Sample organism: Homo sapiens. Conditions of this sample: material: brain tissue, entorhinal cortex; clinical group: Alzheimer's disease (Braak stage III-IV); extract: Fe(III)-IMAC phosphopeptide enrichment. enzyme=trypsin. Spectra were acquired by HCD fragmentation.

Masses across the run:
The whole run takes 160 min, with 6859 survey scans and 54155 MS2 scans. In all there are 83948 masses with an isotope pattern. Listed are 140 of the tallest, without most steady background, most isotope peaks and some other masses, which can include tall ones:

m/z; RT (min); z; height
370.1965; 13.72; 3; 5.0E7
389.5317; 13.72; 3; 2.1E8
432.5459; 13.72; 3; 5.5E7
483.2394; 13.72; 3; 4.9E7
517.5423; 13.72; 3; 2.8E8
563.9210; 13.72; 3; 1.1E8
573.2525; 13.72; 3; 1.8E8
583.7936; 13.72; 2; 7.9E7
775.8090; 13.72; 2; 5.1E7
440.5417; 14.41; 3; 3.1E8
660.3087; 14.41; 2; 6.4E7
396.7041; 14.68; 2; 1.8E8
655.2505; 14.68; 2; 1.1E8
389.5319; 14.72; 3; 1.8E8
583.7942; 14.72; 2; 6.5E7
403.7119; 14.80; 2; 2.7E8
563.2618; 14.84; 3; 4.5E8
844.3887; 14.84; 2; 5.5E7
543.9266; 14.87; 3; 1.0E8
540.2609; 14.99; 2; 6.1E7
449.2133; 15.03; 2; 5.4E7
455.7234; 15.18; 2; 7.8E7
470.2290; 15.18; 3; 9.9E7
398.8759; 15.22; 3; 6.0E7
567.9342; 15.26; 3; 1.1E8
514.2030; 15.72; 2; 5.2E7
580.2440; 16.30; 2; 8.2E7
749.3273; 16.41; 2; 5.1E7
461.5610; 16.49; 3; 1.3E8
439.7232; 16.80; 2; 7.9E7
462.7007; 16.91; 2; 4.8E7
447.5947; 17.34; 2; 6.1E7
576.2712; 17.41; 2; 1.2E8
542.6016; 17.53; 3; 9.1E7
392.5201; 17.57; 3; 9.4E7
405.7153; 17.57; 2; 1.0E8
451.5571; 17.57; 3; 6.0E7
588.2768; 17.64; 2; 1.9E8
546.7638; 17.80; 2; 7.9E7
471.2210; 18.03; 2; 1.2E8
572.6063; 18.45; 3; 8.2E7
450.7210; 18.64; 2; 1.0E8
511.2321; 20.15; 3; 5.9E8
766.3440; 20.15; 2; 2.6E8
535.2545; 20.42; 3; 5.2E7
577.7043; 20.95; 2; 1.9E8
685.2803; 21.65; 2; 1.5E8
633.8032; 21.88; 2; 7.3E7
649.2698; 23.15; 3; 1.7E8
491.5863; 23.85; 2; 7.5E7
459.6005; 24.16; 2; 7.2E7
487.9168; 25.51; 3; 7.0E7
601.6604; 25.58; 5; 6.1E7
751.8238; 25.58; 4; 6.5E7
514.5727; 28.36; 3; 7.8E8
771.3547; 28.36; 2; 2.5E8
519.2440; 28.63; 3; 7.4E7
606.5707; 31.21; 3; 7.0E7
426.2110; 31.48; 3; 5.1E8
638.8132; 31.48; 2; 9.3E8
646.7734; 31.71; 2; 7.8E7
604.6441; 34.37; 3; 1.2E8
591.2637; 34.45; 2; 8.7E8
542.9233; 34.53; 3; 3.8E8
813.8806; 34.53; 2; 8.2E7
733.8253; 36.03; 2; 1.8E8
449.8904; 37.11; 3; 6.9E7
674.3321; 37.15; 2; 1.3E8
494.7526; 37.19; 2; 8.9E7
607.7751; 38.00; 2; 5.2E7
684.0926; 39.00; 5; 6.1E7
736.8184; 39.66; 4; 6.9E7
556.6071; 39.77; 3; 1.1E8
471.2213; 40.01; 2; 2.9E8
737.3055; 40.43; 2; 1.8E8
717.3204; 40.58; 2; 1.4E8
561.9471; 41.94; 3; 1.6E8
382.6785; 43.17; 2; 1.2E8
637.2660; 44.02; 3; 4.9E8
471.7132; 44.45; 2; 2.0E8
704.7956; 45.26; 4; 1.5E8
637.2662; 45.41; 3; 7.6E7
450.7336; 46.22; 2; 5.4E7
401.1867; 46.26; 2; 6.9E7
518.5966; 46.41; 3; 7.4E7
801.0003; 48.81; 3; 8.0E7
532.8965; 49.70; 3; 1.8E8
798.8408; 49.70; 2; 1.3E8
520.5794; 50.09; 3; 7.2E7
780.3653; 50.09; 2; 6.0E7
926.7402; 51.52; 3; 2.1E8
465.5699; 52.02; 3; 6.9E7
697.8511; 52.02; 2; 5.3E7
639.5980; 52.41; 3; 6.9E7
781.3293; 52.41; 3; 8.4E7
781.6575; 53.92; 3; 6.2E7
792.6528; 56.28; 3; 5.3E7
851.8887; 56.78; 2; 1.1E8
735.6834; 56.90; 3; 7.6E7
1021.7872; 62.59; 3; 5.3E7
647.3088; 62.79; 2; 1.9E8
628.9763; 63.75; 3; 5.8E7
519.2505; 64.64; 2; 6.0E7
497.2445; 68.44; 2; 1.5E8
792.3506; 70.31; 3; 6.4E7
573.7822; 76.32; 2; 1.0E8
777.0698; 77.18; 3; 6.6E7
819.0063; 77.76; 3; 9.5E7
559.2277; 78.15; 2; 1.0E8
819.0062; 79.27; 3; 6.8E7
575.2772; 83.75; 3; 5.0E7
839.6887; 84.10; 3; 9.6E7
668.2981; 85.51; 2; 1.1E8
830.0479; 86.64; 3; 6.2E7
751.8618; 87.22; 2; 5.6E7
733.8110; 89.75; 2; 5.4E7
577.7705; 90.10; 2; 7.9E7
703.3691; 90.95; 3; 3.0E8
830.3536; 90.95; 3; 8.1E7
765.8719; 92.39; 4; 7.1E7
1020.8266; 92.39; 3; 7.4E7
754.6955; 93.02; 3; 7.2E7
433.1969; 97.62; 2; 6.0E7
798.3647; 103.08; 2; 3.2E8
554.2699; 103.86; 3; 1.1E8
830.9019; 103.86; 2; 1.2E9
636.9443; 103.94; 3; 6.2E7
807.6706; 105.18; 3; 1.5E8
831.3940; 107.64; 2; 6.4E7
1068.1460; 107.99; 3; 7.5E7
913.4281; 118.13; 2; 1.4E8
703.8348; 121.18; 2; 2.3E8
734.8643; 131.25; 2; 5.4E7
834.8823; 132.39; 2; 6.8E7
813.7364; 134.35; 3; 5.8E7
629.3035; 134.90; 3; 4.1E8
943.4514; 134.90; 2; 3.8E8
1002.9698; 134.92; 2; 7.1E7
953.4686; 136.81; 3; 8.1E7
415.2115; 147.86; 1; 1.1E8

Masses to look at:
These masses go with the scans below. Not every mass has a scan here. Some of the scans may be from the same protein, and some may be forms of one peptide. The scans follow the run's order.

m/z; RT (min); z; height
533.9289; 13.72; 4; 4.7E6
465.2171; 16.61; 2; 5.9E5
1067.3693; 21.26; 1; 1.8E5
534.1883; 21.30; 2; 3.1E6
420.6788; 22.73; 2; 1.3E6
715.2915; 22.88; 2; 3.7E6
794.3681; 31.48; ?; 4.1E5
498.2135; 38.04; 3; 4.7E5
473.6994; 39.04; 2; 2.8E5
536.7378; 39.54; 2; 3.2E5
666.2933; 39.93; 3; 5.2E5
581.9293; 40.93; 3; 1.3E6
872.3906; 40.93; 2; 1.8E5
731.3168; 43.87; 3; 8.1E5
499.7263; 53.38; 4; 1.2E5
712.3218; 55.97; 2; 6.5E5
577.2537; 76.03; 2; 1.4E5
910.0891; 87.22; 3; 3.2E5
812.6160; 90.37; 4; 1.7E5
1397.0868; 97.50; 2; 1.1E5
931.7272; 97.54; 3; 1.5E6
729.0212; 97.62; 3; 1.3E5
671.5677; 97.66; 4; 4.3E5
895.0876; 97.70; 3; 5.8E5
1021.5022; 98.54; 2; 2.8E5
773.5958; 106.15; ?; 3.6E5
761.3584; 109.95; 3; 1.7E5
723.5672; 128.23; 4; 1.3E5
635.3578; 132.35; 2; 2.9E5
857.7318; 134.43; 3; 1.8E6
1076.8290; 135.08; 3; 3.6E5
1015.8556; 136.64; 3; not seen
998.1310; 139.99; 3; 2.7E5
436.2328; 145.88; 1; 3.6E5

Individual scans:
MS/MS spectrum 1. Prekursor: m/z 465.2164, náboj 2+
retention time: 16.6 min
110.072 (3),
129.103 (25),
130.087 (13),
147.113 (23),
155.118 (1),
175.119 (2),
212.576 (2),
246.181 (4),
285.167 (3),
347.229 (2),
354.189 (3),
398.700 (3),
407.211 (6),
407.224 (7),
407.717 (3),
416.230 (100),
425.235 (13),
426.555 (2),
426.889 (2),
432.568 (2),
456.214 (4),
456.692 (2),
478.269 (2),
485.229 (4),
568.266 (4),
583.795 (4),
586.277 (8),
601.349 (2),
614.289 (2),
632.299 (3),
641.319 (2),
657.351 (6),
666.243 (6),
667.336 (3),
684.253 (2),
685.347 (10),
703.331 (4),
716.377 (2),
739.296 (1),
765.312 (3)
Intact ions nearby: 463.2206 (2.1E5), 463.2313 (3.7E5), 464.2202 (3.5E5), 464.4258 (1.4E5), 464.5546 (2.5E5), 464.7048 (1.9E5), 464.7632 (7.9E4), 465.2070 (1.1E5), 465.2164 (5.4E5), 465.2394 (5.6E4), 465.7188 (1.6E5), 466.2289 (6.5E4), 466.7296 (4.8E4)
Explained peaks: y1-H2O = 129.103, y1-NH3 = 130.087, y1 = 147.113, y2 = 246.181, b2 = 285.167, y3 = 347.229, b3-H3PO4 = 354.189, prec-H3PO4 2+ = 416.230, prec-H2O 2+ = 456.214, y4 = 478.269, b4-H3PO4 = 485.229, b5-H3PO4 = 586.277, b5-H2O = 666.243, b5 = 684.253, b6-H3PO4 = 685.347, b6-H2O = 765.312
Putative IDs:
1. RQS(ph)MTVK | 99%

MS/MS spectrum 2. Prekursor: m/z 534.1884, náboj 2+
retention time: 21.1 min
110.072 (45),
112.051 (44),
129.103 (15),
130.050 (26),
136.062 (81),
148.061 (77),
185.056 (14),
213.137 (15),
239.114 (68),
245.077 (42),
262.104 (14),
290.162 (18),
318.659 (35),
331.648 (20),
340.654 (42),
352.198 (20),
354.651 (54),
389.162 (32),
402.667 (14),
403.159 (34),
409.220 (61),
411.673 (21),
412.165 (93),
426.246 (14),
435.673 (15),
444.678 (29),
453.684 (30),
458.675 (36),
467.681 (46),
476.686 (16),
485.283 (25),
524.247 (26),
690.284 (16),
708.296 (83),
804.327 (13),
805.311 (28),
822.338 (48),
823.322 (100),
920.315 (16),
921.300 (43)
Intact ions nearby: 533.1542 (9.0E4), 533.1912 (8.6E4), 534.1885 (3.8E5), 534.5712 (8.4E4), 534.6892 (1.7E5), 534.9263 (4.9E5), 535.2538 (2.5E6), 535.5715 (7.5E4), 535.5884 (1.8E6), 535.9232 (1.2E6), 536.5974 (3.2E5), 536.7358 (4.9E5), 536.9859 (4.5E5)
Explained peaks: immonium H = 110.072, y1-H2O = 130.050, y1 = 148.061, b2 = 239.114, y2-NH3 = 245.077, y2 = 262.104, b3 = 352.198, b7-H3PO4 2+ = 354.651, b4 = 409.220, b8-H3PO4 2+ = 411.673, b5 = 524.247, b7-H3PO4 = 708.296, b8-H3PO4 = 822.338, b8 = 920.315
Putative IDs:
1. HTLGDS(ph)DNE | 99%

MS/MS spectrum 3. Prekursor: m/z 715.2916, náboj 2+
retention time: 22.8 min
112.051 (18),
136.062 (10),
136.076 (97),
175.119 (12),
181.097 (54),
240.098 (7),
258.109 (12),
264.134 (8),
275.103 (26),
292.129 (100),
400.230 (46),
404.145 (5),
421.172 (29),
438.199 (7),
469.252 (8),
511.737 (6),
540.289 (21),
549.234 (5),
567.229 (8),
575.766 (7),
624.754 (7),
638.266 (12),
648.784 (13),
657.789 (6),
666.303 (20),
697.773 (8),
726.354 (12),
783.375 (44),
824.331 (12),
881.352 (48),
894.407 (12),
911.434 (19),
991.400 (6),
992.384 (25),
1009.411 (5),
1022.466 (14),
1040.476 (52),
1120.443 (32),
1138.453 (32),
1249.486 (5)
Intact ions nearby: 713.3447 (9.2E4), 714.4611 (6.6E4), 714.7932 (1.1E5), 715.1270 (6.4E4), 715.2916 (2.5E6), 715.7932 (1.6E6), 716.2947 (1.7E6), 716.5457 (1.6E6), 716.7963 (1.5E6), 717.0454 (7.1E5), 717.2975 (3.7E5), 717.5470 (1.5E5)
Explained peaks: immonium Y = 136.076, y1 = 175.119, int QE-H2O = 240.098, int QE = 258.109, a2 = 264.134, b2-NH3 = 275.103, b2 = 292.129, y3 = 400.230, b3-NH3 = 404.145, b3 = 421.172, y4-H3PO4 = 469.252, y5-H3PO4 = 540.289, b4 = 549.234, y4 = 567.229, y11-H2O 2+ = 624.754, y5 = 638.266, prec-H3PO4 2+ = 666.303, y7-H3PO4 = 726.354, y8-H3PO4 = 783.375, y7 = 824.331, y8 = 881.352, y9-H3PO4 = 911.434, y9-H2O = 991.400, y9-NH3 = 992.384, y9 = 1009.411, y10-H3PO4 = 1040.476, y10-H2O = 1120.443, y10 = 1138.453, y11-NH3 = 1249.486
Putative IDs:
1. YQEQGGEAS(ph)PQR | 99%

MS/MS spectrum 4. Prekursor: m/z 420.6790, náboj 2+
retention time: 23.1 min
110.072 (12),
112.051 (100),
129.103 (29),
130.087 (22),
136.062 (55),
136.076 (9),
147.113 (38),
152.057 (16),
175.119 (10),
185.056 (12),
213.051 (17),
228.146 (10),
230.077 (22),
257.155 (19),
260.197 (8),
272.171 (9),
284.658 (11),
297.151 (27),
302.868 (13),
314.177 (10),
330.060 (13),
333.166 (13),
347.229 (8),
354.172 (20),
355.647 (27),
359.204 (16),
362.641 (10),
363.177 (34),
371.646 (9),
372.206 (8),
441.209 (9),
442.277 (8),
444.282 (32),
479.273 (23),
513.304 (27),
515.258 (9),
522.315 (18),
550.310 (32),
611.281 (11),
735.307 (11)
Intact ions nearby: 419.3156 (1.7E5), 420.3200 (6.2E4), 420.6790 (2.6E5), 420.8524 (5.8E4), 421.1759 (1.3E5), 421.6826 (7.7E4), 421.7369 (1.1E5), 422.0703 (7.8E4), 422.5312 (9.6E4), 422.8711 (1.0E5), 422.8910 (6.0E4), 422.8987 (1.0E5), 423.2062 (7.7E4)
Explained peaks: y1-H2O = 129.103, y1-NH3 = 130.087, y1 = 147.113, b2-NH3 = 213.051, b2 = 230.077, y5-H3PO4 2+ = 257.155, y2 = 260.197, y6-H3PO4 2+ = 314.177, y3 = 347.229, y4 = 444.282, y5-H3PO4 = 513.304, y5 = 611.281
Putative IDs:
1. DNS(ph)PSLK | 99%

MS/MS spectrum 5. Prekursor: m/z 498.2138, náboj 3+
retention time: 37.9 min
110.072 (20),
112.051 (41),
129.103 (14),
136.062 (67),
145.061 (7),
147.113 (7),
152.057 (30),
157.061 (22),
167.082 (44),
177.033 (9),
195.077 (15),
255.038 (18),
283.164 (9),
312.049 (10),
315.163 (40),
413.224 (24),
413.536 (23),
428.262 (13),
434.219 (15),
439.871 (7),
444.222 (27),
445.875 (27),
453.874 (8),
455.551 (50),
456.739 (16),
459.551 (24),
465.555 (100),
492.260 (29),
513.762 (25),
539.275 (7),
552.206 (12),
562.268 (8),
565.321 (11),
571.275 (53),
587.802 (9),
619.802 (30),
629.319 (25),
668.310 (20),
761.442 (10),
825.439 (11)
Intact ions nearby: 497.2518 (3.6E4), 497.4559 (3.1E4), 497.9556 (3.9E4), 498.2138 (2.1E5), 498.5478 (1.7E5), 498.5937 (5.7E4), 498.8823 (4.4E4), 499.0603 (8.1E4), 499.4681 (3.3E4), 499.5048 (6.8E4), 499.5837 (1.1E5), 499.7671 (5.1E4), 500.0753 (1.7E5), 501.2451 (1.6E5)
Explained peaks: immonium H = 110.072, b2-H3PO4 = 157.061, b2 = 255.038, y5-CH4SO 2+ = 283.164, y5 2+ = 315.163, y7 2+ = 413.224, y11 3+ = 413.536, y4-CH4SO = 428.262, y8 2+ = 456.739, prec-H3PO4 3+ = 465.555, y4 = 492.260, y9 2+ = 513.762, y10-CH4SO 2+ = 539.275, y10-H2O 2+ = 562.268, y5-CH4SO = 565.321, y10 2+ = 571.275, y11-CH4SO 2+ = 587.802, y11 2+ = 619.802, y5 = 629.319, y7-CH4SO = 761.442, y7 = 825.439
Putative IDs:
1. SS(ph)PDNSPVHGM(ox)LR | 60%
2. S(ph)SPDNSPVHGM(ox)LR | 40%

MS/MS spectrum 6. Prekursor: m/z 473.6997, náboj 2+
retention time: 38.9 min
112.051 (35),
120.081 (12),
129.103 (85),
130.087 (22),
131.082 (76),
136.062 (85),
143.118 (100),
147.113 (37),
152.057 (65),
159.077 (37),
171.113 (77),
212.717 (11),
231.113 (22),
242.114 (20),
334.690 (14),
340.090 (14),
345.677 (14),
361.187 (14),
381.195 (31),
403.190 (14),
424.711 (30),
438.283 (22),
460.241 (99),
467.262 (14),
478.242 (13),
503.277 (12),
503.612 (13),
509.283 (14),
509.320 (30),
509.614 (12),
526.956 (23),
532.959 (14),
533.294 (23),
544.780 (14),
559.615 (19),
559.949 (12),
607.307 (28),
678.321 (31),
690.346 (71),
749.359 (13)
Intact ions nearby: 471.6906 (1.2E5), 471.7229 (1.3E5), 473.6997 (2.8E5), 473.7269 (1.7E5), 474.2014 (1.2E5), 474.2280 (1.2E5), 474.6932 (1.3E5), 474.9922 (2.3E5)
Explained peaks: immonium F = 120.081, y1-H2O = 129.103, y1-NH3 = 130.087, a2 = 131.082, y1 = 147.113, b2 = 159.077, b3-H3PO4 = 242.114, b3 = 340.090, y6-H3PO4 2+ = 345.677, y7-H3PO4 2+ = 381.195, prec-H3PO4 2+ = 424.711, y4 = 460.241, y5 = 607.307, y6-H3PO4 = 690.346
Putative IDs:
1. SAT(ph)FPSEK | 99%

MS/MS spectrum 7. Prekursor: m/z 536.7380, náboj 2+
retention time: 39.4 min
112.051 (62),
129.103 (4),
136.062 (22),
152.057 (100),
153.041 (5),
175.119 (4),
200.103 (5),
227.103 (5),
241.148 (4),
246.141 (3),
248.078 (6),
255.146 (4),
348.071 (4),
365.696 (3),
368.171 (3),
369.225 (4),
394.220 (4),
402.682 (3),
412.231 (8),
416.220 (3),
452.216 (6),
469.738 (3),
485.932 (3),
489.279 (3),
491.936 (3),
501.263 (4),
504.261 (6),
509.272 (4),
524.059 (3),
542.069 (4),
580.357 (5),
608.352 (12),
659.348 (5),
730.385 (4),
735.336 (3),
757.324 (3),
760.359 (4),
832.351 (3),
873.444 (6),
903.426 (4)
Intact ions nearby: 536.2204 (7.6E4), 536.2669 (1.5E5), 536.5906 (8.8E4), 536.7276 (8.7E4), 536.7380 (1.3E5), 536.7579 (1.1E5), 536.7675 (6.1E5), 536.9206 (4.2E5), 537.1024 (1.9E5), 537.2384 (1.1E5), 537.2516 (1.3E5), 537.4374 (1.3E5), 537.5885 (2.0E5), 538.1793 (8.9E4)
Explained peaks: y1 = 175.119, b2-H2O = 227.103, y7-H3PO4 2+ = 365.696, y8-H3PO4 2+ = 416.220, y4 = 489.279, y6-H3PO4 = 659.348, y7-H3PO4 = 730.385, y6 = 757.324
Putative IDs:
1. (ac)-TTAS(ph)TSQVR | 75%
2. (ac)-TTAST(ph)SQVR | 10%

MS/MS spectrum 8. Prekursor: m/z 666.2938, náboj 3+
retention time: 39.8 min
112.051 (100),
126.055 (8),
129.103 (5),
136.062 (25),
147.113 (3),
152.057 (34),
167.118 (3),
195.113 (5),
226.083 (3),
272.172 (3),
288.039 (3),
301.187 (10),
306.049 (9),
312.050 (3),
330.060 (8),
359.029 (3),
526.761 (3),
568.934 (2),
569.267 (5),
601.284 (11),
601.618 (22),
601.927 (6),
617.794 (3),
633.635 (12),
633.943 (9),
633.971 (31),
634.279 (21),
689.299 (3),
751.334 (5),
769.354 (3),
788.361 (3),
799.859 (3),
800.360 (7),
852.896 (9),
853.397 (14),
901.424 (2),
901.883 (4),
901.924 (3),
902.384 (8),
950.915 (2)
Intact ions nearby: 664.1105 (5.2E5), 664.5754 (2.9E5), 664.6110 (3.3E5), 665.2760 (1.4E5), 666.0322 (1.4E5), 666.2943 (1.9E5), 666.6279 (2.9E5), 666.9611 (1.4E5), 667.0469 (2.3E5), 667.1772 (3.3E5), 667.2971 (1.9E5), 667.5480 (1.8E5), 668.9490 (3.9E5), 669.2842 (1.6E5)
Explained peaks: y1-H2O = 129.103, y1 = 147.113, a2 = 167.118, b2 = 195.113, y4-NH3 2+ = 226.083, y3 = 301.187, y11-H3PO4 2+ = 526.761, prec-H3PO4 3+ = 633.635, y18 3+ = 633.943, b16-H3PO4 2+ = 799.859, y17-H3PO4 2+ = 852.896, y17-H3PO4 2+ M+1 = 853.397, y18-H3PO4 2+ = 901.424, y17 2+ = 901.883, y18-H3PO4 2+ M+1 = 901.924, y17 2+ M+1 = 902.384
Putative IDs:
1. PPPAEEPEARPDGEGS(ph)PGK | 90%

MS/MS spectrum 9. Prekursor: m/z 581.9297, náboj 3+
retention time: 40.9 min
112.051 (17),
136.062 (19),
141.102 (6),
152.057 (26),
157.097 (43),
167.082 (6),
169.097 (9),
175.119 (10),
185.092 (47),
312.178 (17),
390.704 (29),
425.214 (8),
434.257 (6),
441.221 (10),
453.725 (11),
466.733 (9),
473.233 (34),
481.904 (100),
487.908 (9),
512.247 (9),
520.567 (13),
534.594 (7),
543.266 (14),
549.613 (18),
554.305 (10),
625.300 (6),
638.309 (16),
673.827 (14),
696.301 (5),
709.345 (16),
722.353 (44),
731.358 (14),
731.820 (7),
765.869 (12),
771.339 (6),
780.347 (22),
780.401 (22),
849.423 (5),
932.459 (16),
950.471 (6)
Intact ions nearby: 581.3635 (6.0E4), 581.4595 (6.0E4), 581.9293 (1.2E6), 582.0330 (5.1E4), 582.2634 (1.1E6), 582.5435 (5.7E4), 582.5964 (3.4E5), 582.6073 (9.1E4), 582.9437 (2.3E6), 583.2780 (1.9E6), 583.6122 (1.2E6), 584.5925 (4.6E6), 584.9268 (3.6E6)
Explained peaks: a2 = 157.097, b2-H2O = 167.082, y1 = 175.119, b2 = 185.092, y2 = 312.178, y6 2+ = 390.704, y7-H3PO4 2+ = 425.214, y3 = 441.221, int PAGSAQ = 512.247, y14 3+ = 520.567, y4 = 554.305, y12 2+ = 696.301, y14-H3PO4 2+ = 731.358, y13 2+ = 731.820, y14-H2O 2+ = 771.339, y14 2+ = 780.347, y6 = 780.401, y7-H3PO4 = 849.423, y8-H3PO4 = 950.471
Putative IDs:
1. PSPAGSAQTS(ph)PELEHR | 99%

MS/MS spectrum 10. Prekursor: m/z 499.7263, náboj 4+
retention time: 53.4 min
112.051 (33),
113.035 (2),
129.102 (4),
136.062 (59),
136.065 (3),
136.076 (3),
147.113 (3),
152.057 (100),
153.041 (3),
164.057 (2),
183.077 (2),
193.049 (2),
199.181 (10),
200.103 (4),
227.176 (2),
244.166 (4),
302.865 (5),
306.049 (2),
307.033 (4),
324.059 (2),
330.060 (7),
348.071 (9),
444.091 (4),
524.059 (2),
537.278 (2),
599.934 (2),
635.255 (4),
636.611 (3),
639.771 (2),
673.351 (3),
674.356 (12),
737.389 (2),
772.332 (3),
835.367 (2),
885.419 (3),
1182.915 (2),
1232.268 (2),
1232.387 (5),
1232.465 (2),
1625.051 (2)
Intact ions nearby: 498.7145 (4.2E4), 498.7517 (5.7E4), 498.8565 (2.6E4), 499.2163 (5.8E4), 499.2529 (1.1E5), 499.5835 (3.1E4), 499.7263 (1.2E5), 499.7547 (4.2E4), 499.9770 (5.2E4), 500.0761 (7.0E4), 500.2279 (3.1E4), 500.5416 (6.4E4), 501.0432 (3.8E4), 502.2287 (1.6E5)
Explained peaks: y1-H2O = 129.102, y1 = 147.113, b2-NH3 = 183.077, b2 = 200.103, y2 = 244.166, y5-H3PO4 = 537.278, y5 = 635.255, y11 2+ = 639.771, y7-H3PO4 = 737.389, y7 = 835.367
Putative IDs:
1. AQNEFKDEAQSLSHS(ph)PK | 75%
2. AQNEFKDEAQSLS(ph)HSPK | 15%

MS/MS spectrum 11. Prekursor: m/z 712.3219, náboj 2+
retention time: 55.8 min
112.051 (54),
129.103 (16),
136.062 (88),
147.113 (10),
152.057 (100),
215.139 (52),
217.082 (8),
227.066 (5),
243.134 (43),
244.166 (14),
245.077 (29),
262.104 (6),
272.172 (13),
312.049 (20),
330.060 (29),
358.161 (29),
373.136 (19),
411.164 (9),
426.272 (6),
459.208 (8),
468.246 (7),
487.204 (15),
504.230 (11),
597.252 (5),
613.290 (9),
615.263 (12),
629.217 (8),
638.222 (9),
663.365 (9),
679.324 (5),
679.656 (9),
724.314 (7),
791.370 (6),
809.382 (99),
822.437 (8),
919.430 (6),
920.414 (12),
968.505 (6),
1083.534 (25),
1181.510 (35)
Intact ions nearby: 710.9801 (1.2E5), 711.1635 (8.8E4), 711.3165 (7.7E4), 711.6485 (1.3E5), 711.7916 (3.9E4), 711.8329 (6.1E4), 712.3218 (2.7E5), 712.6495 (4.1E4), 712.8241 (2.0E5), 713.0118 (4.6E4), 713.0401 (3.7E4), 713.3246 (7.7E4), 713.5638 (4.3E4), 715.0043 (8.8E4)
Explained peaks: y1-H2O = 129.103, y1 = 147.113, a2 = 215.139, int ED-CO = 217.082, int ED-H2O = 227.066, b2 = 243.134, y2 = 244.166, int ED = 245.077, b3 = 358.161, int DEQ = 373.136, y3 = 411.164, y4-H3PO4 = 426.272, a4 = 459.208, b4 = 487.204, b5-H2O = 597.252, b5 = 615.263, y7-H2O = 791.370, y7 = 809.382, y8-H2O = 919.430, y8-NH3 = 920.414, y9-H3PO4 = 968.505, y10-H3PO4 = 1083.534, y10 = 1181.510
Putative IDs:
1. LEDEQPSTLS(ph)PK | 99%

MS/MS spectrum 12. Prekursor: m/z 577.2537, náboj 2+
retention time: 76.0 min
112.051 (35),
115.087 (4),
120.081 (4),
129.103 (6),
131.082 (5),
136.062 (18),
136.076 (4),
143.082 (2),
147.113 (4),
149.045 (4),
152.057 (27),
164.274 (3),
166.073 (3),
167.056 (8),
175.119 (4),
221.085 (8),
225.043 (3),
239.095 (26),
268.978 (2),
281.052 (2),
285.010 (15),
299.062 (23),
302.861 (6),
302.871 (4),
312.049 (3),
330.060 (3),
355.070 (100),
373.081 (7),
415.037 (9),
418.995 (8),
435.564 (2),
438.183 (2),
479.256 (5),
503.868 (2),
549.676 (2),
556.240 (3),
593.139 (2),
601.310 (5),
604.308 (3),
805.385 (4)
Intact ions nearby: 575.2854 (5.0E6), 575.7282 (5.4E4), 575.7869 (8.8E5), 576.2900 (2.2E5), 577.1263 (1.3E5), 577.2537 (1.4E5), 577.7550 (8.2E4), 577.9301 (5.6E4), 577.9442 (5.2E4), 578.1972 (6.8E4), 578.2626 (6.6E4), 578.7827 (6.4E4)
Explained peaks: no assignments
Putative IDs: no peptide assigned

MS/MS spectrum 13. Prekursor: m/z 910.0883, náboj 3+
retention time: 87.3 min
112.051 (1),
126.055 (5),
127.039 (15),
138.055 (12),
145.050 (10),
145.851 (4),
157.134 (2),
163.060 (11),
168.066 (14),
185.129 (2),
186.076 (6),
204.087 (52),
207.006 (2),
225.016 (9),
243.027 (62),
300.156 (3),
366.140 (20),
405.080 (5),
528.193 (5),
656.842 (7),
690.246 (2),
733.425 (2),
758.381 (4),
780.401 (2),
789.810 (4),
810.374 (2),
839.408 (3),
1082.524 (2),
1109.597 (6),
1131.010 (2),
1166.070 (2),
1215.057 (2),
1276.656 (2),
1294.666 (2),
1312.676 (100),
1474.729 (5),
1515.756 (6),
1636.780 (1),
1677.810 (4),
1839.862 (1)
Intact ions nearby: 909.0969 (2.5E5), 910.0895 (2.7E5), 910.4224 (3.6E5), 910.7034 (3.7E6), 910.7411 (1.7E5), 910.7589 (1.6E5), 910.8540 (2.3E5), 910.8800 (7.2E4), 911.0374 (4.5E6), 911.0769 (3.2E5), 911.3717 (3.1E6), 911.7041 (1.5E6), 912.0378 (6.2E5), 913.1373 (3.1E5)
Explained peaks: a2 = 157.134, b2 = 185.129, b3 = 300.156, y6 = 780.401, y22 3+ = 810.374, y20 2+ = 1131.010, y22-H3PO4 2+ = 1166.070, y22 2+ = 1215.057
Putative IDs:
1. ALDPAPLARPS(ph)PAGSAQTS(ph)PELEHR | 30%
2. ALDPAPLARPSPAGS(ph)AQTS(ph)PELEHR | 10%
3. ALDPAPLARPS(ph)PAGS(ph)AQTSPELEHR | 5%
4. ALDPAPLARPSPAGSAQT(ph)S(ph)PELEHR | 5%
5. none of these | 50%

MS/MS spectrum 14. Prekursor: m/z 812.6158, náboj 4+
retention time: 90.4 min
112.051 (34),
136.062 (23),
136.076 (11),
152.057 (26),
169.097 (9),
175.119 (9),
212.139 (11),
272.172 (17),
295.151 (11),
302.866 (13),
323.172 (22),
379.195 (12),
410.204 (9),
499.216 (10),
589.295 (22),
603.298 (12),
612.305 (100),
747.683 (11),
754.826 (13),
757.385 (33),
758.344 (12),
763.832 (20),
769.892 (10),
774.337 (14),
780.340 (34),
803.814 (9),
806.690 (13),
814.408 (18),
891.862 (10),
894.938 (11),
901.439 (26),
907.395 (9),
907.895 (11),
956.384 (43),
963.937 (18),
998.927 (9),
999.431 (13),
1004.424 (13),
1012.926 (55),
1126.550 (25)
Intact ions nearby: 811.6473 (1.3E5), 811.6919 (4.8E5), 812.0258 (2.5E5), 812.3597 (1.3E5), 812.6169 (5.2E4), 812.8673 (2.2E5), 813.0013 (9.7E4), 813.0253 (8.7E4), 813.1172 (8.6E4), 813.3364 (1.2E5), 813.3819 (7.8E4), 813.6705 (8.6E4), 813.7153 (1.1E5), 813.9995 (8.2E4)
Explained peaks: int PA = 169.097, y1 = 175.119, y5 2+ = 295.151, int PPQ = 323.172, y7 2+ = 379.195, int PPQS = 410.204, b5-H3PO4 = 499.216, y5 = 589.295, y12-H2O 2+ = 603.298, y12 2+ = 612.305, y7 = 757.385, int PHEHIC(cam) = 774.337, y8 = 814.408, b15 2+ = 891.862, y9 = 901.439, b16-H3PO4 2+ = 907.395, b16-H3PO4 2+ M+1 = 907.895, b16 2+ = 956.384, b17-H3PO4 2+ = 963.937, b17 2+ = 1012.926, y11 = 1126.550
Putative IDs:
1. TGEQT(ph)PPHEHIC(cam)LSDELPPQSGPAPTTDR | 75%
2. T(ph)GEQTPPHEHIC(cam)LSDELPPQSGPAPTTDR | 5%
3. TGEQTPPHEHIC(cam)LS(ph)DELPPQSGPAPTTDR | 5%

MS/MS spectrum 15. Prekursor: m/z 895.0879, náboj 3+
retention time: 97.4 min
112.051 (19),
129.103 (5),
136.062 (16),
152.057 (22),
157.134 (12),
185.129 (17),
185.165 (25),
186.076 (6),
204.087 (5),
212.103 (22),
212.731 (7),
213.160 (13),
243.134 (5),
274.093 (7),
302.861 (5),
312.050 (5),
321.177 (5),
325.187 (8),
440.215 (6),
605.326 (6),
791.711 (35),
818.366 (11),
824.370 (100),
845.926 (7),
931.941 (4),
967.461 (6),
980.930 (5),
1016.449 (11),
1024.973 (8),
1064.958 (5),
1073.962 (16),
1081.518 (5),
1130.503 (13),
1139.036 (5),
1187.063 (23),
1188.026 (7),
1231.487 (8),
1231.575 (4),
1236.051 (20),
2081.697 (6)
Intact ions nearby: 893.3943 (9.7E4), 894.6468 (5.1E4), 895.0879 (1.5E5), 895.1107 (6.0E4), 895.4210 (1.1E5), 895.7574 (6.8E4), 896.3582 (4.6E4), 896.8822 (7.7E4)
Explained peaks: y1-H2O = 129.103, a2 = 185.165, b2 = 213.160, int PNI = 325.187, int PNID = 440.215, y6 = 605.326, y23 3+ = 824.370, y18-H3PO4 2+ = 931.941, y19-H3PO4 2+ = 967.461, y18 2+ = 980.930, y19 2+ = 1016.449, y20-H3PO4 2+ = 1024.973, y20-H2O 2+ = 1064.958, y20 2+ = 1073.962, y21-H3PO4 2+ = 1081.518, y21 2+ = 1130.503, y23-H3PO4 2+ = 1187.063, y23 2+ = 1236.051
Putative IDs:
1. IVPNIDAGSIISDTERS(ph)DDGKESGK | 30%
2. IVPNIDAGSIIS(ph)DTERSDDGKESGK | 25%
3. IVPNIDAGS(ph)IISDTERSDDGKESGK | 20%
4. IVPNIDAGSIISDT(ph)ERSDDGKESGK | 10%

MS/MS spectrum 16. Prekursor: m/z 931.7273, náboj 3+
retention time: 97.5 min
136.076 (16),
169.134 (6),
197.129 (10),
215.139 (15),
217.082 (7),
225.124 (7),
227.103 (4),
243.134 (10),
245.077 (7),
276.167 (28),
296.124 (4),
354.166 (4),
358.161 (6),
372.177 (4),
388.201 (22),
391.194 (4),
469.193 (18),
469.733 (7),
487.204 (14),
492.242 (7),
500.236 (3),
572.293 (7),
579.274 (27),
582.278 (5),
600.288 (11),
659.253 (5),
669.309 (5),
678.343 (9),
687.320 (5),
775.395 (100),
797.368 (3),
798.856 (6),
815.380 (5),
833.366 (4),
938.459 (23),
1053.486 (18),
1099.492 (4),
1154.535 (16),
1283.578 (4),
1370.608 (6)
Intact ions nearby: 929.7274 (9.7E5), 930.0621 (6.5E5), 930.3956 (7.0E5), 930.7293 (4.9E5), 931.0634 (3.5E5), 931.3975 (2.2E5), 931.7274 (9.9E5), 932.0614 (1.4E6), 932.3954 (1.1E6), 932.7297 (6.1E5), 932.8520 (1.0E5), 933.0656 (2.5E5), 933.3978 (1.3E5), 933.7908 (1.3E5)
Explained peaks: immonium Y = 136.076, int PV-CO = 169.134, int PV = 197.129, a2 = 215.139, int ES = 217.082, b2-H2O = 225.124, int PE = 227.103, b2 = 243.134, int ED = 245.077, y2 = 276.167, b3-H2O = 354.166, int IED = 358.161, b3 = 372.177, y7 2+ = 388.201, y3 = 391.194, b4-H2O = 469.193, y8 2+ = 469.733, b4 = 487.204, y4 = 492.242, int PVSTD = 500.236, a5 = 572.293, y5 = 579.274, b5-H2O = 582.278, b5 = 600.288, int PESETD = 659.253, b6-H2O = 669.309, y6 = 678.343, b6 = 687.320, y7 = 775.395, b7-H2O = 797.368, y14 2+ = 798.856, b7 = 815.380, y15-H3PO4 2+ = 833.366, y8 = 938.459, y9 = 1053.486, b10-H3PO4 = 1099.492, y10 = 1154.535, y11 = 1283.578, y12 = 1370.608
Putative IDs:
1. EIEDLSQSQS(ph)PESETDYPVSTDTR | 95%

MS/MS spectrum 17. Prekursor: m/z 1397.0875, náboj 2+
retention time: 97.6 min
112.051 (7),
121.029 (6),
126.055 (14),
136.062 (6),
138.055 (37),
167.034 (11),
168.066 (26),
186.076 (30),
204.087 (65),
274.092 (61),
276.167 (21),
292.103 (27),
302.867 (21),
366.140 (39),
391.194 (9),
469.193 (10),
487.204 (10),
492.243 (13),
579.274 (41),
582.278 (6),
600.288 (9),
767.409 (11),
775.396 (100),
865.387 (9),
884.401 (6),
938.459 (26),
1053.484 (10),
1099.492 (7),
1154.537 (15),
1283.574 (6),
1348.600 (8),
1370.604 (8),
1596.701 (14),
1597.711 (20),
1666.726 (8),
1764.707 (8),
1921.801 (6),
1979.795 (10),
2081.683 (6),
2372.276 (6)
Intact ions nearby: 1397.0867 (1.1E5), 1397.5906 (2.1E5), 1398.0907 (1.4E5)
Same neutral mass as scan 16, in a different charge state and at about the same time. The peaks in common include scan 16's y4, y5, y7, y8, y9, y10, y11 and y12.
Explained peaks: y2 = 276.167, y3 = 391.194, b4-H2O = 469.193, b4 = 487.204, y4 = 492.243, y5 = 579.274, b5-H2O = 582.278, b5 = 600.288, y7 = 775.396, b8-H2O = 884.401, y8 = 938.459, y9 = 1053.484, b10-H3PO4 = 1099.492, y10 = 1154.537, y11 = 1283.574, y12 = 1370.604, y14 = 1596.701, y14 M+1 = 1597.711
Putative IDs:
1. EIEDLSQSQS(ph)PESETDYPVSTDTR | 75%
2. EIEDLSQS(ph)QSPESETDYPVSTDTR | 15%
3. EIEDLS(ph)QSQSPESETDYPVSTDTR | 5%

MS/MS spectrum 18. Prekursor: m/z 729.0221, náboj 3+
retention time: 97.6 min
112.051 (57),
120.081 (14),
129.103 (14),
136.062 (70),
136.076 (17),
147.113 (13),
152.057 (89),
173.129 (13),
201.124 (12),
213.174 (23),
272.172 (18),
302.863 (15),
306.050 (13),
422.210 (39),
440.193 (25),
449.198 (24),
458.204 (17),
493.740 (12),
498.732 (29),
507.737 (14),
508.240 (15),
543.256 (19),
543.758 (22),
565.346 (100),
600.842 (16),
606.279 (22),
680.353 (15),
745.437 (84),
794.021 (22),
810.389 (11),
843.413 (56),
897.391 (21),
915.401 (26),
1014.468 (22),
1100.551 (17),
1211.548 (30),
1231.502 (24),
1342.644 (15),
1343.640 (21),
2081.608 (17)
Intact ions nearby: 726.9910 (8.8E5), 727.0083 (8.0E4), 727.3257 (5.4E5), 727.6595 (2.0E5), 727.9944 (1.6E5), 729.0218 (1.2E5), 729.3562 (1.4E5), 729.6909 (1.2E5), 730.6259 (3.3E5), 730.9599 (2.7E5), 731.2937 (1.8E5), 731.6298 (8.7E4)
Explained peaks: int SL-CO = 173.129, int SL = 201.124, y2 = 272.172, y7 2+ = 422.210, b8-H2O 2+ = 449.198, b8 2+ = 458.204, b9-H2O 2+ = 498.732, b9 2+ = 507.737, b9 2+ M+1 = 508.240, b10 2+ = 543.256, b10 2+ M+1 = 543.758, y5 = 565.346, b12-H2O 2+ = 606.279, y7-H3PO4 = 745.437, b16-H3PO4 2+ = 810.389, y7 = 843.413, b8-H2O = 897.391, b8 = 915.401, b9 = 1014.468, y10 = 1100.551, b12-H2O = 1211.548, b13 = 1342.644, b13 M+1 = 1343.640
Putative IDs:
1. RPTC(cam)PDTSVAGSLPT(ph)PPVPR | 90%

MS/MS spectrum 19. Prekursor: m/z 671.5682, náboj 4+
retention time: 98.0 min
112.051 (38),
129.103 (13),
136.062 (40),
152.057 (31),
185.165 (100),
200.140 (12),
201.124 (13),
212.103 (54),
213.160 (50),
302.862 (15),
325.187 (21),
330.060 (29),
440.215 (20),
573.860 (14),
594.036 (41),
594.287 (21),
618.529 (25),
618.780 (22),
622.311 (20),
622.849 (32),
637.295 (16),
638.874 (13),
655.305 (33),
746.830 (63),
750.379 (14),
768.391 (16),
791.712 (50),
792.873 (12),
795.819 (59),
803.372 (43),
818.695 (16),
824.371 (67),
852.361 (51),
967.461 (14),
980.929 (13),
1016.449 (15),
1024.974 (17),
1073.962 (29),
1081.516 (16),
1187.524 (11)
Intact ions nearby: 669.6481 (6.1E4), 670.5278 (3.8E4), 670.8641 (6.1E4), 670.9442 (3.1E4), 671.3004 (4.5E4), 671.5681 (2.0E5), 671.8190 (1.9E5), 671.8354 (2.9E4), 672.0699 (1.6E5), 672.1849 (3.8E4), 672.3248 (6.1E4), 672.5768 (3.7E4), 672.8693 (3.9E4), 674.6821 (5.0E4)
Explained peaks: y1-H2O = 129.103, a2 = 185.165, int SI = 201.124, int PN = 212.103, b2 = 213.160, int PNI = 325.187, int PNID = 440.215, y23 4+ = 618.529, y23 4+ M+1 = 618.780, y14-H3PO4 2+ = 746.830, y14 2+ = 795.819, y15-H3PO4 2+ = 803.372, y23 3+ = 824.371, y15 2+ = 852.361, y19-H3PO4 2+ = 967.461, y18 2+ = 980.929, y19 2+ = 1016.449, y20-H3PO4 2+ = 1024.974, y20 2+ = 1073.962, y21-H3PO4 2+ = 1081.516, y22 2+ = 1187.524
Putative IDs:
1. IVPNIDAGSIISDTERSDDGKES(ph)GK | 60%
2. IVPNIDAGSIISDTERS(ph)DDGKESGK | 30%

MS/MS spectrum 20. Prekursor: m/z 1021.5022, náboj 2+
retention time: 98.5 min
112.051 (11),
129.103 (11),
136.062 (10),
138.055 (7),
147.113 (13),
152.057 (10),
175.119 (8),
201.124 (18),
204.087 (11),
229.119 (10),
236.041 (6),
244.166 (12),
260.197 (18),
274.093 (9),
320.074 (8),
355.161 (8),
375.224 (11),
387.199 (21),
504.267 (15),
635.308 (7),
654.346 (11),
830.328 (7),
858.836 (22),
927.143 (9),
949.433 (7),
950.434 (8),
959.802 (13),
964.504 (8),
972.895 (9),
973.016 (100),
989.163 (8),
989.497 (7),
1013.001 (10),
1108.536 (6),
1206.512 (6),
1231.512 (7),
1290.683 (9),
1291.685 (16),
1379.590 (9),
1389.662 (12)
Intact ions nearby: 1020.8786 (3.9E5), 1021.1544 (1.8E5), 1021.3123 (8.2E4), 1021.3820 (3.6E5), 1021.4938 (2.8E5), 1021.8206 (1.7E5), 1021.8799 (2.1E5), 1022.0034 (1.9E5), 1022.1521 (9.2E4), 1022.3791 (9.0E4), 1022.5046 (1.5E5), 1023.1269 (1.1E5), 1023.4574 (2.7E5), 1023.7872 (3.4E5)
Explained peaks: y1 = 175.119, y3 = 387.199, b6 = 654.346, prec-NH3 2+ = 1013.001, y12-H3PO4 = 1290.683
Putative IDs:
1. TPLENVPGNLS(ph)PIKDPDR | 60%
2. none of these | 40%

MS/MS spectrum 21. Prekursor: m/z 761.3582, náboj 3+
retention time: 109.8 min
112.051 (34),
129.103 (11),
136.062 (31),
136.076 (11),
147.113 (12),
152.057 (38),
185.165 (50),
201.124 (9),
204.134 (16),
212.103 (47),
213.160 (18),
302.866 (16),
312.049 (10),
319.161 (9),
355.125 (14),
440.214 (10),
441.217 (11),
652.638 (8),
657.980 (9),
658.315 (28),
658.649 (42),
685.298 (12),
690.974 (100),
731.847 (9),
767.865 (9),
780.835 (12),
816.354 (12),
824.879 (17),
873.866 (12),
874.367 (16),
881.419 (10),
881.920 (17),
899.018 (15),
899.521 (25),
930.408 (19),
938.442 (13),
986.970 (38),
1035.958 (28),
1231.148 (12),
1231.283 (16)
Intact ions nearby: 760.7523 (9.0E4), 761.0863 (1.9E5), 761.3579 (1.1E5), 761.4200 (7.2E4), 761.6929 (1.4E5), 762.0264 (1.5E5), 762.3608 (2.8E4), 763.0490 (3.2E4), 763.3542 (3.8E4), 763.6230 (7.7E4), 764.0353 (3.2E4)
Explained peaks: y1-H2O = 129.103, y1 = 147.113, a2 = 185.165, y2 = 204.134, b2 = 213.160, y3 = 319.161, b16 2+ = 881.419, b16 2+ M+1 = 881.920
Putative IDs:
1. IVPNIDAGSIIS(ph)DTERSDDGK | 45%
2. IVPNIDAGSIISDTERS(ph)DDGK | 20%
3. IVPNIDAGSIISDT(ph)ERSDDGK | 15%
4. IVPNIDAGS(ph)IISDTERSDDGK | 10%

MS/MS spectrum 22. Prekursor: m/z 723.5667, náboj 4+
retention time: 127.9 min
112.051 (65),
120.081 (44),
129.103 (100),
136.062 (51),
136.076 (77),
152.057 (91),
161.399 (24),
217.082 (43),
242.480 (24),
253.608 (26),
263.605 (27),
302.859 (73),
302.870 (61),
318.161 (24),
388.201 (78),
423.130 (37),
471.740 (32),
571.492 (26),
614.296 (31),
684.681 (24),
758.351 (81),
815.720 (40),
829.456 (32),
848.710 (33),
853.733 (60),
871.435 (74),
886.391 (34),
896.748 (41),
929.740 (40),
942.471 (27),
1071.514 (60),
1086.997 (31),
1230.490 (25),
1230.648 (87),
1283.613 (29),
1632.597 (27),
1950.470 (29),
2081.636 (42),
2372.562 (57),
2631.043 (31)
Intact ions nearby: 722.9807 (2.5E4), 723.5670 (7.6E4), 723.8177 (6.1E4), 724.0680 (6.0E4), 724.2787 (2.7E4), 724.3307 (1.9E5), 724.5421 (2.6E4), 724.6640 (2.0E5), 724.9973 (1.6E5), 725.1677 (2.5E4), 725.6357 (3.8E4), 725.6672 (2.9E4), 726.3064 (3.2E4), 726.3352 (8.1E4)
Explained peaks: immonium F = 120.081, immonium Y = 136.076, y2-H2O = 217.082, b4 = 388.201, b10 2+ = 471.740, b6 = 614.296, b8 = 758.351, b9 = 871.435, b24 3+ = 886.391, b10 = 942.471, b11 = 1071.514
Putative IDs:
1. KMGAPESGLAEYLFDKHTLGDS(ph)DNES | 45%
2. KMGAPESGLAEYLFDKHT(ph)LGDSDNES | 25%
3. KMGAPESGLAEY(ph)LFDKHTLGDSDNES | 20%
4. none of these | 10%

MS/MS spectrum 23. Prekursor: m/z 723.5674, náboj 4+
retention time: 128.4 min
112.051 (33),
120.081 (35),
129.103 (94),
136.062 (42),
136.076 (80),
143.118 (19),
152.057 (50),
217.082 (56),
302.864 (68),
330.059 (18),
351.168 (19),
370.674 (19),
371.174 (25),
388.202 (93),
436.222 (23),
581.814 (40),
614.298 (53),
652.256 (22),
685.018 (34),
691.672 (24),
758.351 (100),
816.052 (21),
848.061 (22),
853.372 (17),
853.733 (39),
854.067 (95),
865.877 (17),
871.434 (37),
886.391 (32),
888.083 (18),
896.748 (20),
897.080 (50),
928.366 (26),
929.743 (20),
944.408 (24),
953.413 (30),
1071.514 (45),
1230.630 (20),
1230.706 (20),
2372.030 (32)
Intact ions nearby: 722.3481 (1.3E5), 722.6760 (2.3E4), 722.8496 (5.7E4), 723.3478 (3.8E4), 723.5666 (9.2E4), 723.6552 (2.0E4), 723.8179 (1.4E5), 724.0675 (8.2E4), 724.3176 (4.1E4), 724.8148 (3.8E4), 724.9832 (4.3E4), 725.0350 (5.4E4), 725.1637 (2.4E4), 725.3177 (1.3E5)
Explained peaks: immonium F = 120.081, immonium Y = 136.076, y2-H2O = 217.082, b7 2+ = 351.168, b8-H2O 2+ = 370.674, b4-NH3 = 371.174, b4 = 388.202, b9 2+ = 436.222, b6 = 614.298, b8 = 758.351, b9 = 871.434, b24 3+ = 886.391, b11 = 1071.514
Putative IDs:
1. KMGAPESGLAEYLFDKHTLGDS(ph)DNES | 40%
2. KMGAPESGLAEYLFDKHT(ph)LGDSDNES | 20%
3. KMGAPESGLAEYLFDKHTLGDSDNES(ph) | 15%
4. KMGAPESGLAEY(ph)LFDKHTLGDSDNES | 15%

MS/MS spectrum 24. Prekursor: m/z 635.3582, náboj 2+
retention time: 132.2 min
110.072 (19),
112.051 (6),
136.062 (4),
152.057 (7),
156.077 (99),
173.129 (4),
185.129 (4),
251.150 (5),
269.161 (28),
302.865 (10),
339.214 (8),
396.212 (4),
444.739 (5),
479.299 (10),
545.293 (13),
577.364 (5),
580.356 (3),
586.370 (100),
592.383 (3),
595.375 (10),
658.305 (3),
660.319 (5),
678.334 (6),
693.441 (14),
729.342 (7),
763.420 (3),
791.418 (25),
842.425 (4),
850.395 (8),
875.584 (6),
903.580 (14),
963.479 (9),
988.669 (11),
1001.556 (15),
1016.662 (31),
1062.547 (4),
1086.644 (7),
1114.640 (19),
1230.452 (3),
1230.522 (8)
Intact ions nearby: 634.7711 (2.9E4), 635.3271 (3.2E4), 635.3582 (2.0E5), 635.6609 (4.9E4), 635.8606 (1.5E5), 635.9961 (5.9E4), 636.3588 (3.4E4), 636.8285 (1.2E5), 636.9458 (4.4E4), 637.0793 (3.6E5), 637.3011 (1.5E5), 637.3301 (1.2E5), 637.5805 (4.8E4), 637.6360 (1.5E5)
Explained peaks: immonium H = 110.072, y1 = 156.077, y2-H2O = 251.150, y2 = 269.161, b3-H3PO4 = 339.214, b6 2+ = 396.212, b7 2+ = 444.739, y4 = 479.299, b5-H3PO4 = 580.356, prec-H3PO4 2+ = 586.370, y5 = 592.383, b5-H2O = 660.319, b5 = 678.334, b6-H3PO4 = 693.441, a6 = 763.420, b6 = 791.418, b8-H3PO4 = 903.580, b8 = 1001.556, b9-H3PO4 = 1016.662, a9 = 1086.644, b9 = 1114.640
Putative IDs:
1. RLS(ph)LQLPILH | 99%

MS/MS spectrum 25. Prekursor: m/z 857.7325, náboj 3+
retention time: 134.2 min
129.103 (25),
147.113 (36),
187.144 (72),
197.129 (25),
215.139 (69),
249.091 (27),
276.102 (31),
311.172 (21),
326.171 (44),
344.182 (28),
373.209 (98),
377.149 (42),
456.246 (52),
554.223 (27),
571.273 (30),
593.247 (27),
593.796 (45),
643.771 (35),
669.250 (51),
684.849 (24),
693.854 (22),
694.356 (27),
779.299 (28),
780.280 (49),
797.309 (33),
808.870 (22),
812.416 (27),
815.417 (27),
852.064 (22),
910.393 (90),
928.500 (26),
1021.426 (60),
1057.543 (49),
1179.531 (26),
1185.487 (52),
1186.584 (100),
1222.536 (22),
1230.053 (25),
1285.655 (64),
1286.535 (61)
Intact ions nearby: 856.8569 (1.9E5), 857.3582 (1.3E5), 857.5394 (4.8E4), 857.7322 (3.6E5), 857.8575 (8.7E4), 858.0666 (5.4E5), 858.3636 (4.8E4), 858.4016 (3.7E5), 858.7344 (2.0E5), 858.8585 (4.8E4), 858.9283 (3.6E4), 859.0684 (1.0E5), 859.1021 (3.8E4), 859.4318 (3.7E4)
Explained peaks: y1-H2O = 129.103, y1 = 147.113, a2 = 187.144, b2-H2O = 197.129, b2 = 215.139, int TM(ox) = 249.091, int M(ox)Q = 276.102, b3-H2O = 326.171, b3 = 344.182, y3 = 373.209, int TM(ox)Q = 377.149, y4-H3PO4 = 456.246, y4 = 554.223, y5-H3PO4 = 571.273, y9 2+ = 593.247, b10 2+ = 593.796, y10 2+ = 643.771, y5 = 669.250, b12-H2O 2+ = 684.849, b12 2+ = 693.854, b12 2+ M+1 = 694.356, y6-H2O = 779.299, y6-NH3 = 780.280, y6 = 797.309, y7-H3PO4 = 812.416, b7 = 815.417, prec-NH3 3+ = 852.064, y7 = 910.393, b8 = 928.500, y8-NH3 = 1021.426, b9 = 1057.543, y9 = 1185.487, b10 = 1186.584, y10-CH4SO = 1222.536, b11 = 1285.655, y10 = 1286.535
Putative IDs:
1. ITELDKDLEEVTM(ox)QLQDT(ph)PEK | 99%

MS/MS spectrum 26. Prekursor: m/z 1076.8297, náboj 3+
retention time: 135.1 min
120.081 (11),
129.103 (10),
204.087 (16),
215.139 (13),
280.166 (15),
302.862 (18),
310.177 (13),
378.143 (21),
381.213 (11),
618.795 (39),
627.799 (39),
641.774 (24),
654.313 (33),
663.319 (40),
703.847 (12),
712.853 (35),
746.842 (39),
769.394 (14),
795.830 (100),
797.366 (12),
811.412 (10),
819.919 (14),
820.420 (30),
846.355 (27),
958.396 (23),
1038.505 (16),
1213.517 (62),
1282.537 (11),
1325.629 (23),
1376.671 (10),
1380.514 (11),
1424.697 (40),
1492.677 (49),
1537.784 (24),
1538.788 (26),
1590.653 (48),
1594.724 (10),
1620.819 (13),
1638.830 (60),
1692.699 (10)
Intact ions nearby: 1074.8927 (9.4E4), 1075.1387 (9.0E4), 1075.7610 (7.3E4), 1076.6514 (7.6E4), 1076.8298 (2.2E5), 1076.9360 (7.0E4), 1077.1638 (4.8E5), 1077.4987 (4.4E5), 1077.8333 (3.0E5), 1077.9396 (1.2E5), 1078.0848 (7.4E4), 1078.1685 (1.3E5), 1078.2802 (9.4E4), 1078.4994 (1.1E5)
Explained peaks: immonium F = 120.081, y1-H2O = 129.103, int LT = 215.139, y2 = 310.177, int PLS(ph) = 378.143, y3 = 381.213, b11-H2O 2+ = 618.795, b11 2+ = 627.799, y12-H3PO4 2+ = 641.774, b12-H2O 2+ = 654.313, b12 2+ = 663.319, b13-H2O 2+ = 703.847, b13 2+ = 712.853, y14-H3PO4 2+ = 746.842, b14 2+ = 769.394, y14 2+ = 795.830, y15-H3PO4 2+ = 797.366, b15-NH3 2+ = 811.412, b15 2+ = 819.919, y15 2+ = 846.355, y8 = 958.396, y11 = 1213.517, y12-H3PO4 = 1282.537, b12 = 1325.629, y12 = 1380.514, b13 = 1424.697, y14-H3PO4 = 1492.677, b14 = 1537.784, b14 M+1 = 1538.788, y14 = 1590.653, b15-H2O = 1620.819, b15 = 1638.830
Putative IDs:
1. RPEFFTFGGNTAVLTPLS(ph)PSASENC(cam)SAYK | 85%
2. none of these | 15%

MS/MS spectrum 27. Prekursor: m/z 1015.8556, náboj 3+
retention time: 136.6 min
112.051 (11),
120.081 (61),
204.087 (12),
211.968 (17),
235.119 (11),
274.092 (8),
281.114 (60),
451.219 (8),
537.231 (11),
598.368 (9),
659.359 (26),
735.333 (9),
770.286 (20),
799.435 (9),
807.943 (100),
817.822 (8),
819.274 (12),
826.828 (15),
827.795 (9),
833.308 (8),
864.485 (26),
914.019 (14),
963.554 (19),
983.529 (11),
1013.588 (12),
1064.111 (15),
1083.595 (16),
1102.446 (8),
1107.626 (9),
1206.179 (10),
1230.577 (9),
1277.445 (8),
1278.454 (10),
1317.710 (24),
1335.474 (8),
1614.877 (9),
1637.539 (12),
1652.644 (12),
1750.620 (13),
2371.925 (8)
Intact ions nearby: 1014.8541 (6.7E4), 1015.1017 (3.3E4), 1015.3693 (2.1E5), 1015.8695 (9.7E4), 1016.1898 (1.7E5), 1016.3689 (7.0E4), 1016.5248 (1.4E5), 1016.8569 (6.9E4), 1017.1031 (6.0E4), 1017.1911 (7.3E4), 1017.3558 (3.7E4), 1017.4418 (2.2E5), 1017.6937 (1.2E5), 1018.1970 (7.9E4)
Explained peaks: immonium F = 120.081, int PH = 235.119, b5-H3PO4 = 537.231, y12 2+ = 659.359, b7-H3PO4 = 735.333, y15-NH3 2+ = 799.435, y15 2+ = 807.943, b7 = 833.308, y16 2+ = 864.485, y17 2+ = 914.019, y18 2+ = 963.554, y10 = 1083.595, b10-H2O = 1102.446, y23 2+ = 1206.179, y12 = 1317.710, y15 = 1614.877
Putative IDs:
1. (pyro)-QEINS(ph)PTSTVVVIPSIPHPSLNHGFLAK | 90%

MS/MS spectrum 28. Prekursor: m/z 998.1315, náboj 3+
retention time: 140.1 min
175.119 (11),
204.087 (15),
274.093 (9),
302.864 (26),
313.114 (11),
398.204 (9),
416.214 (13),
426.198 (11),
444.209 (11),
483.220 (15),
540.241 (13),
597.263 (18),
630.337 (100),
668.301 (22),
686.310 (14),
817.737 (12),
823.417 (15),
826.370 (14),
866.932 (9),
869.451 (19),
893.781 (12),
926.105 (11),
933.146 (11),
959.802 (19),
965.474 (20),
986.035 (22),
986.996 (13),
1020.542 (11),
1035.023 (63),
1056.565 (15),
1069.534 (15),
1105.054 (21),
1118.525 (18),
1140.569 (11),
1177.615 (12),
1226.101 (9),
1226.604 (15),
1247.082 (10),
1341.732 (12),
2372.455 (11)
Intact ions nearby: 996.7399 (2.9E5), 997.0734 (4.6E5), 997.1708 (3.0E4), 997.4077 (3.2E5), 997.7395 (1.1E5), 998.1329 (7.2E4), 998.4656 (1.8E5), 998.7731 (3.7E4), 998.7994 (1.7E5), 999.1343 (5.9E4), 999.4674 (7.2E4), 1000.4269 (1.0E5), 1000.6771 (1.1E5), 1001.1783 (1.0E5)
Explained peaks: y1 = 175.119, b4-H2O = 313.114, a5 = 416.214, b5-H2O = 426.198, b5 = 444.209, b6-H2O = 483.220, b7-H2O = 540.241, b8-H2O = 597.263, y5 = 630.337, b9-H2O = 668.301, b9 = 686.310, y14 2+ = 823.417, b11-H3PO4 = 826.370, y15 2+ = 866.932, y28 3+ = 926.105, prec-H3PO4 3+ = 965.474, y19-H3PO4 2+ = 986.035, y9-H3PO4 = 1020.542, y19 2+ = 1035.023, y20-H3PO4 2+ = 1069.534, y21-H3PO4 2+ = 1105.054, y9 = 1118.525, y22-H3PO4 2+ = 1140.569, y25-H3PO4 2+ = 1226.101, y25-H3PO4 2+ M+1 = 1226.604
Putative IDs:
1. ESGGLGGGAAS(ph)PPAASPFLGLHIAS(ph)PPNFR | 90%

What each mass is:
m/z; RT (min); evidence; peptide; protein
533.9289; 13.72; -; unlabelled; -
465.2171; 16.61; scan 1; RQS(ph)MTVK; BCR
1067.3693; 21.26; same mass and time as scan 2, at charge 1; HTLGDS(ph)DNE; FTH1
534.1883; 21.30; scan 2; HTLGDS(ph)DNE; FTH1
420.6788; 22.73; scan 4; DNS(ph)PSLK; CMIP
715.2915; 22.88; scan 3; YQEQGGEAS(ph)PQR; DBNL
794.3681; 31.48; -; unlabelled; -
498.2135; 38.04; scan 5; SS(ph)PDNSPVHGM(ox)LR (site uncertain); KCNMA1 (or a close relative)
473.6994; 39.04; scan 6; SAT(ph)FPSEK; RALGPS1
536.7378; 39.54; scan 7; (ac)-TTAS(ph)TSQVR (site uncertain); FTH1
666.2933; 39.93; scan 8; PPPAEEPEARPDGEGS(ph)PGK; BCR
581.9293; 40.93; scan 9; PSPAGSAQTS(ph)PELEHR; TMEM266
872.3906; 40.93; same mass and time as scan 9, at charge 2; PSPAGSAQTS(ph)PELEHR; TMEM266
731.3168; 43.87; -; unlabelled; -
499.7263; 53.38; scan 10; AQNEFKDEAQSLSHS(ph)PK (site uncertain); PDZD8
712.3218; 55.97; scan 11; LEDEQPSTLS(ph)PK; KCNMA1
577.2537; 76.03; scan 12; unlabelled; -
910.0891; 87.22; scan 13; ALDPAPLARPS(ph)PAGSAQTS(ph)PELEHR (only a guess); TMEM266, if the peptide is right
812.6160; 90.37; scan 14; TGEQT(ph)PPHEHIC(cam)LSDELPPQSGPAPTTDR (site uncertain); MAPK8IP1
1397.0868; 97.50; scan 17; EIEDLSQSQS(ph)PESETDYPVSTDTR (site uncertain); NBEA
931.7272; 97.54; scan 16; EIEDLSQSQS(ph)PESETDYPVSTDTR; NBEA
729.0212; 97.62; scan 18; RPTC(cam)PDTSVAGSLPT(ph)PPVPR; RALGPS1
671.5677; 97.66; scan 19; IVPNIDAGSIISDTERSDDGKES(ph)GK (site uncertain); NBEA
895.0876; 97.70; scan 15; IVPNIDAGSIISDTERS(ph)DDGKESGK (site uncertain); NBEA
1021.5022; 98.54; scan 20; TPLENVPGNLS(ph)PIKDPDR (uncertain); NBEA, if the peptide is right
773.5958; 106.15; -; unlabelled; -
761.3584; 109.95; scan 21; IVPNIDAGSIIS(ph)DTERSDDGK (site uncertain); NBEA
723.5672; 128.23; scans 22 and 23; KMGAPESGLAEYLFDKHTLGDS(ph)DNES (site uncertain); FTH1
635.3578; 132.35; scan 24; RLS(ph)LQLPILH; GABBR2
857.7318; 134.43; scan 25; ITELDKDLEEVTM(ox)QLQDT(ph)PEK; GABBR2
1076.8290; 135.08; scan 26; RPEFFTFGGNTAVLTPLS(ph)PSASENC(cam)SAYK; TRAPPC8
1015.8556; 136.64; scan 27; (pyro)-QEINS(ph)PTSTVVVIPSIPHPSLNHGFLAK; NBEA
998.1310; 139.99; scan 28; ESGGLGGGAAS(ph)PPAASPFLGLHIAS(ph)PPNFR; MAPK8IP1
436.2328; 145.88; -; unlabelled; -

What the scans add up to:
- Scans 1 and 8: 2 peptides of Breakpoint cluster region protein (BCR, P11274). These scans cover residues 107-125 and 696-702 of its 1271 residues.
- Scans 2, 7, 22 and 23: 3 peptides of Ferritin heavy chain (FTH1, P02794). These scans cover residues 2-10 and 158-183 of its 183 residues.
- Scans 5 and 11: 2 peptides of Isoform 2 of Calcium-activated potassium channel subunit alpha-1 (KCNMA1, Q12791-2). These scans cover residues 698-709 and 960-972 of its 1219 residues. 1 of the peptides could also come from a close relative.
- Scans 6 and 18: 2 peptides of Ras-specific guanine nucleotide-releasing factor RalGPS1 (RALGPS1, Q5JS13). These scans cover residues 317-336 and 358-365 of its 557 residues.
- Scans 14 and 28: 2 peptides of C-Jun-amino-terminal kinase-interacting protein 1 (MAPK8IP1, Q9UQF2). These scans cover residues 5-34 and 201-229 of its 711 residues.
- Scans 15, 16, 17, 19, 21 and 27: 4 peptides of Neurobeachin (NBEA, Q8NFP9). These scans cover residues 1002-1025, 1251-1275 and 1602-1629 of its 2946 residues. Scan 20 may belong here too.
- Scans 24 and 25: 2 peptides of Gamma-aminobutyric acid type B receptor subunit 2 (GABBR2, O75899). These scans cover residues 802-822 and 891-900 of its 941 residues.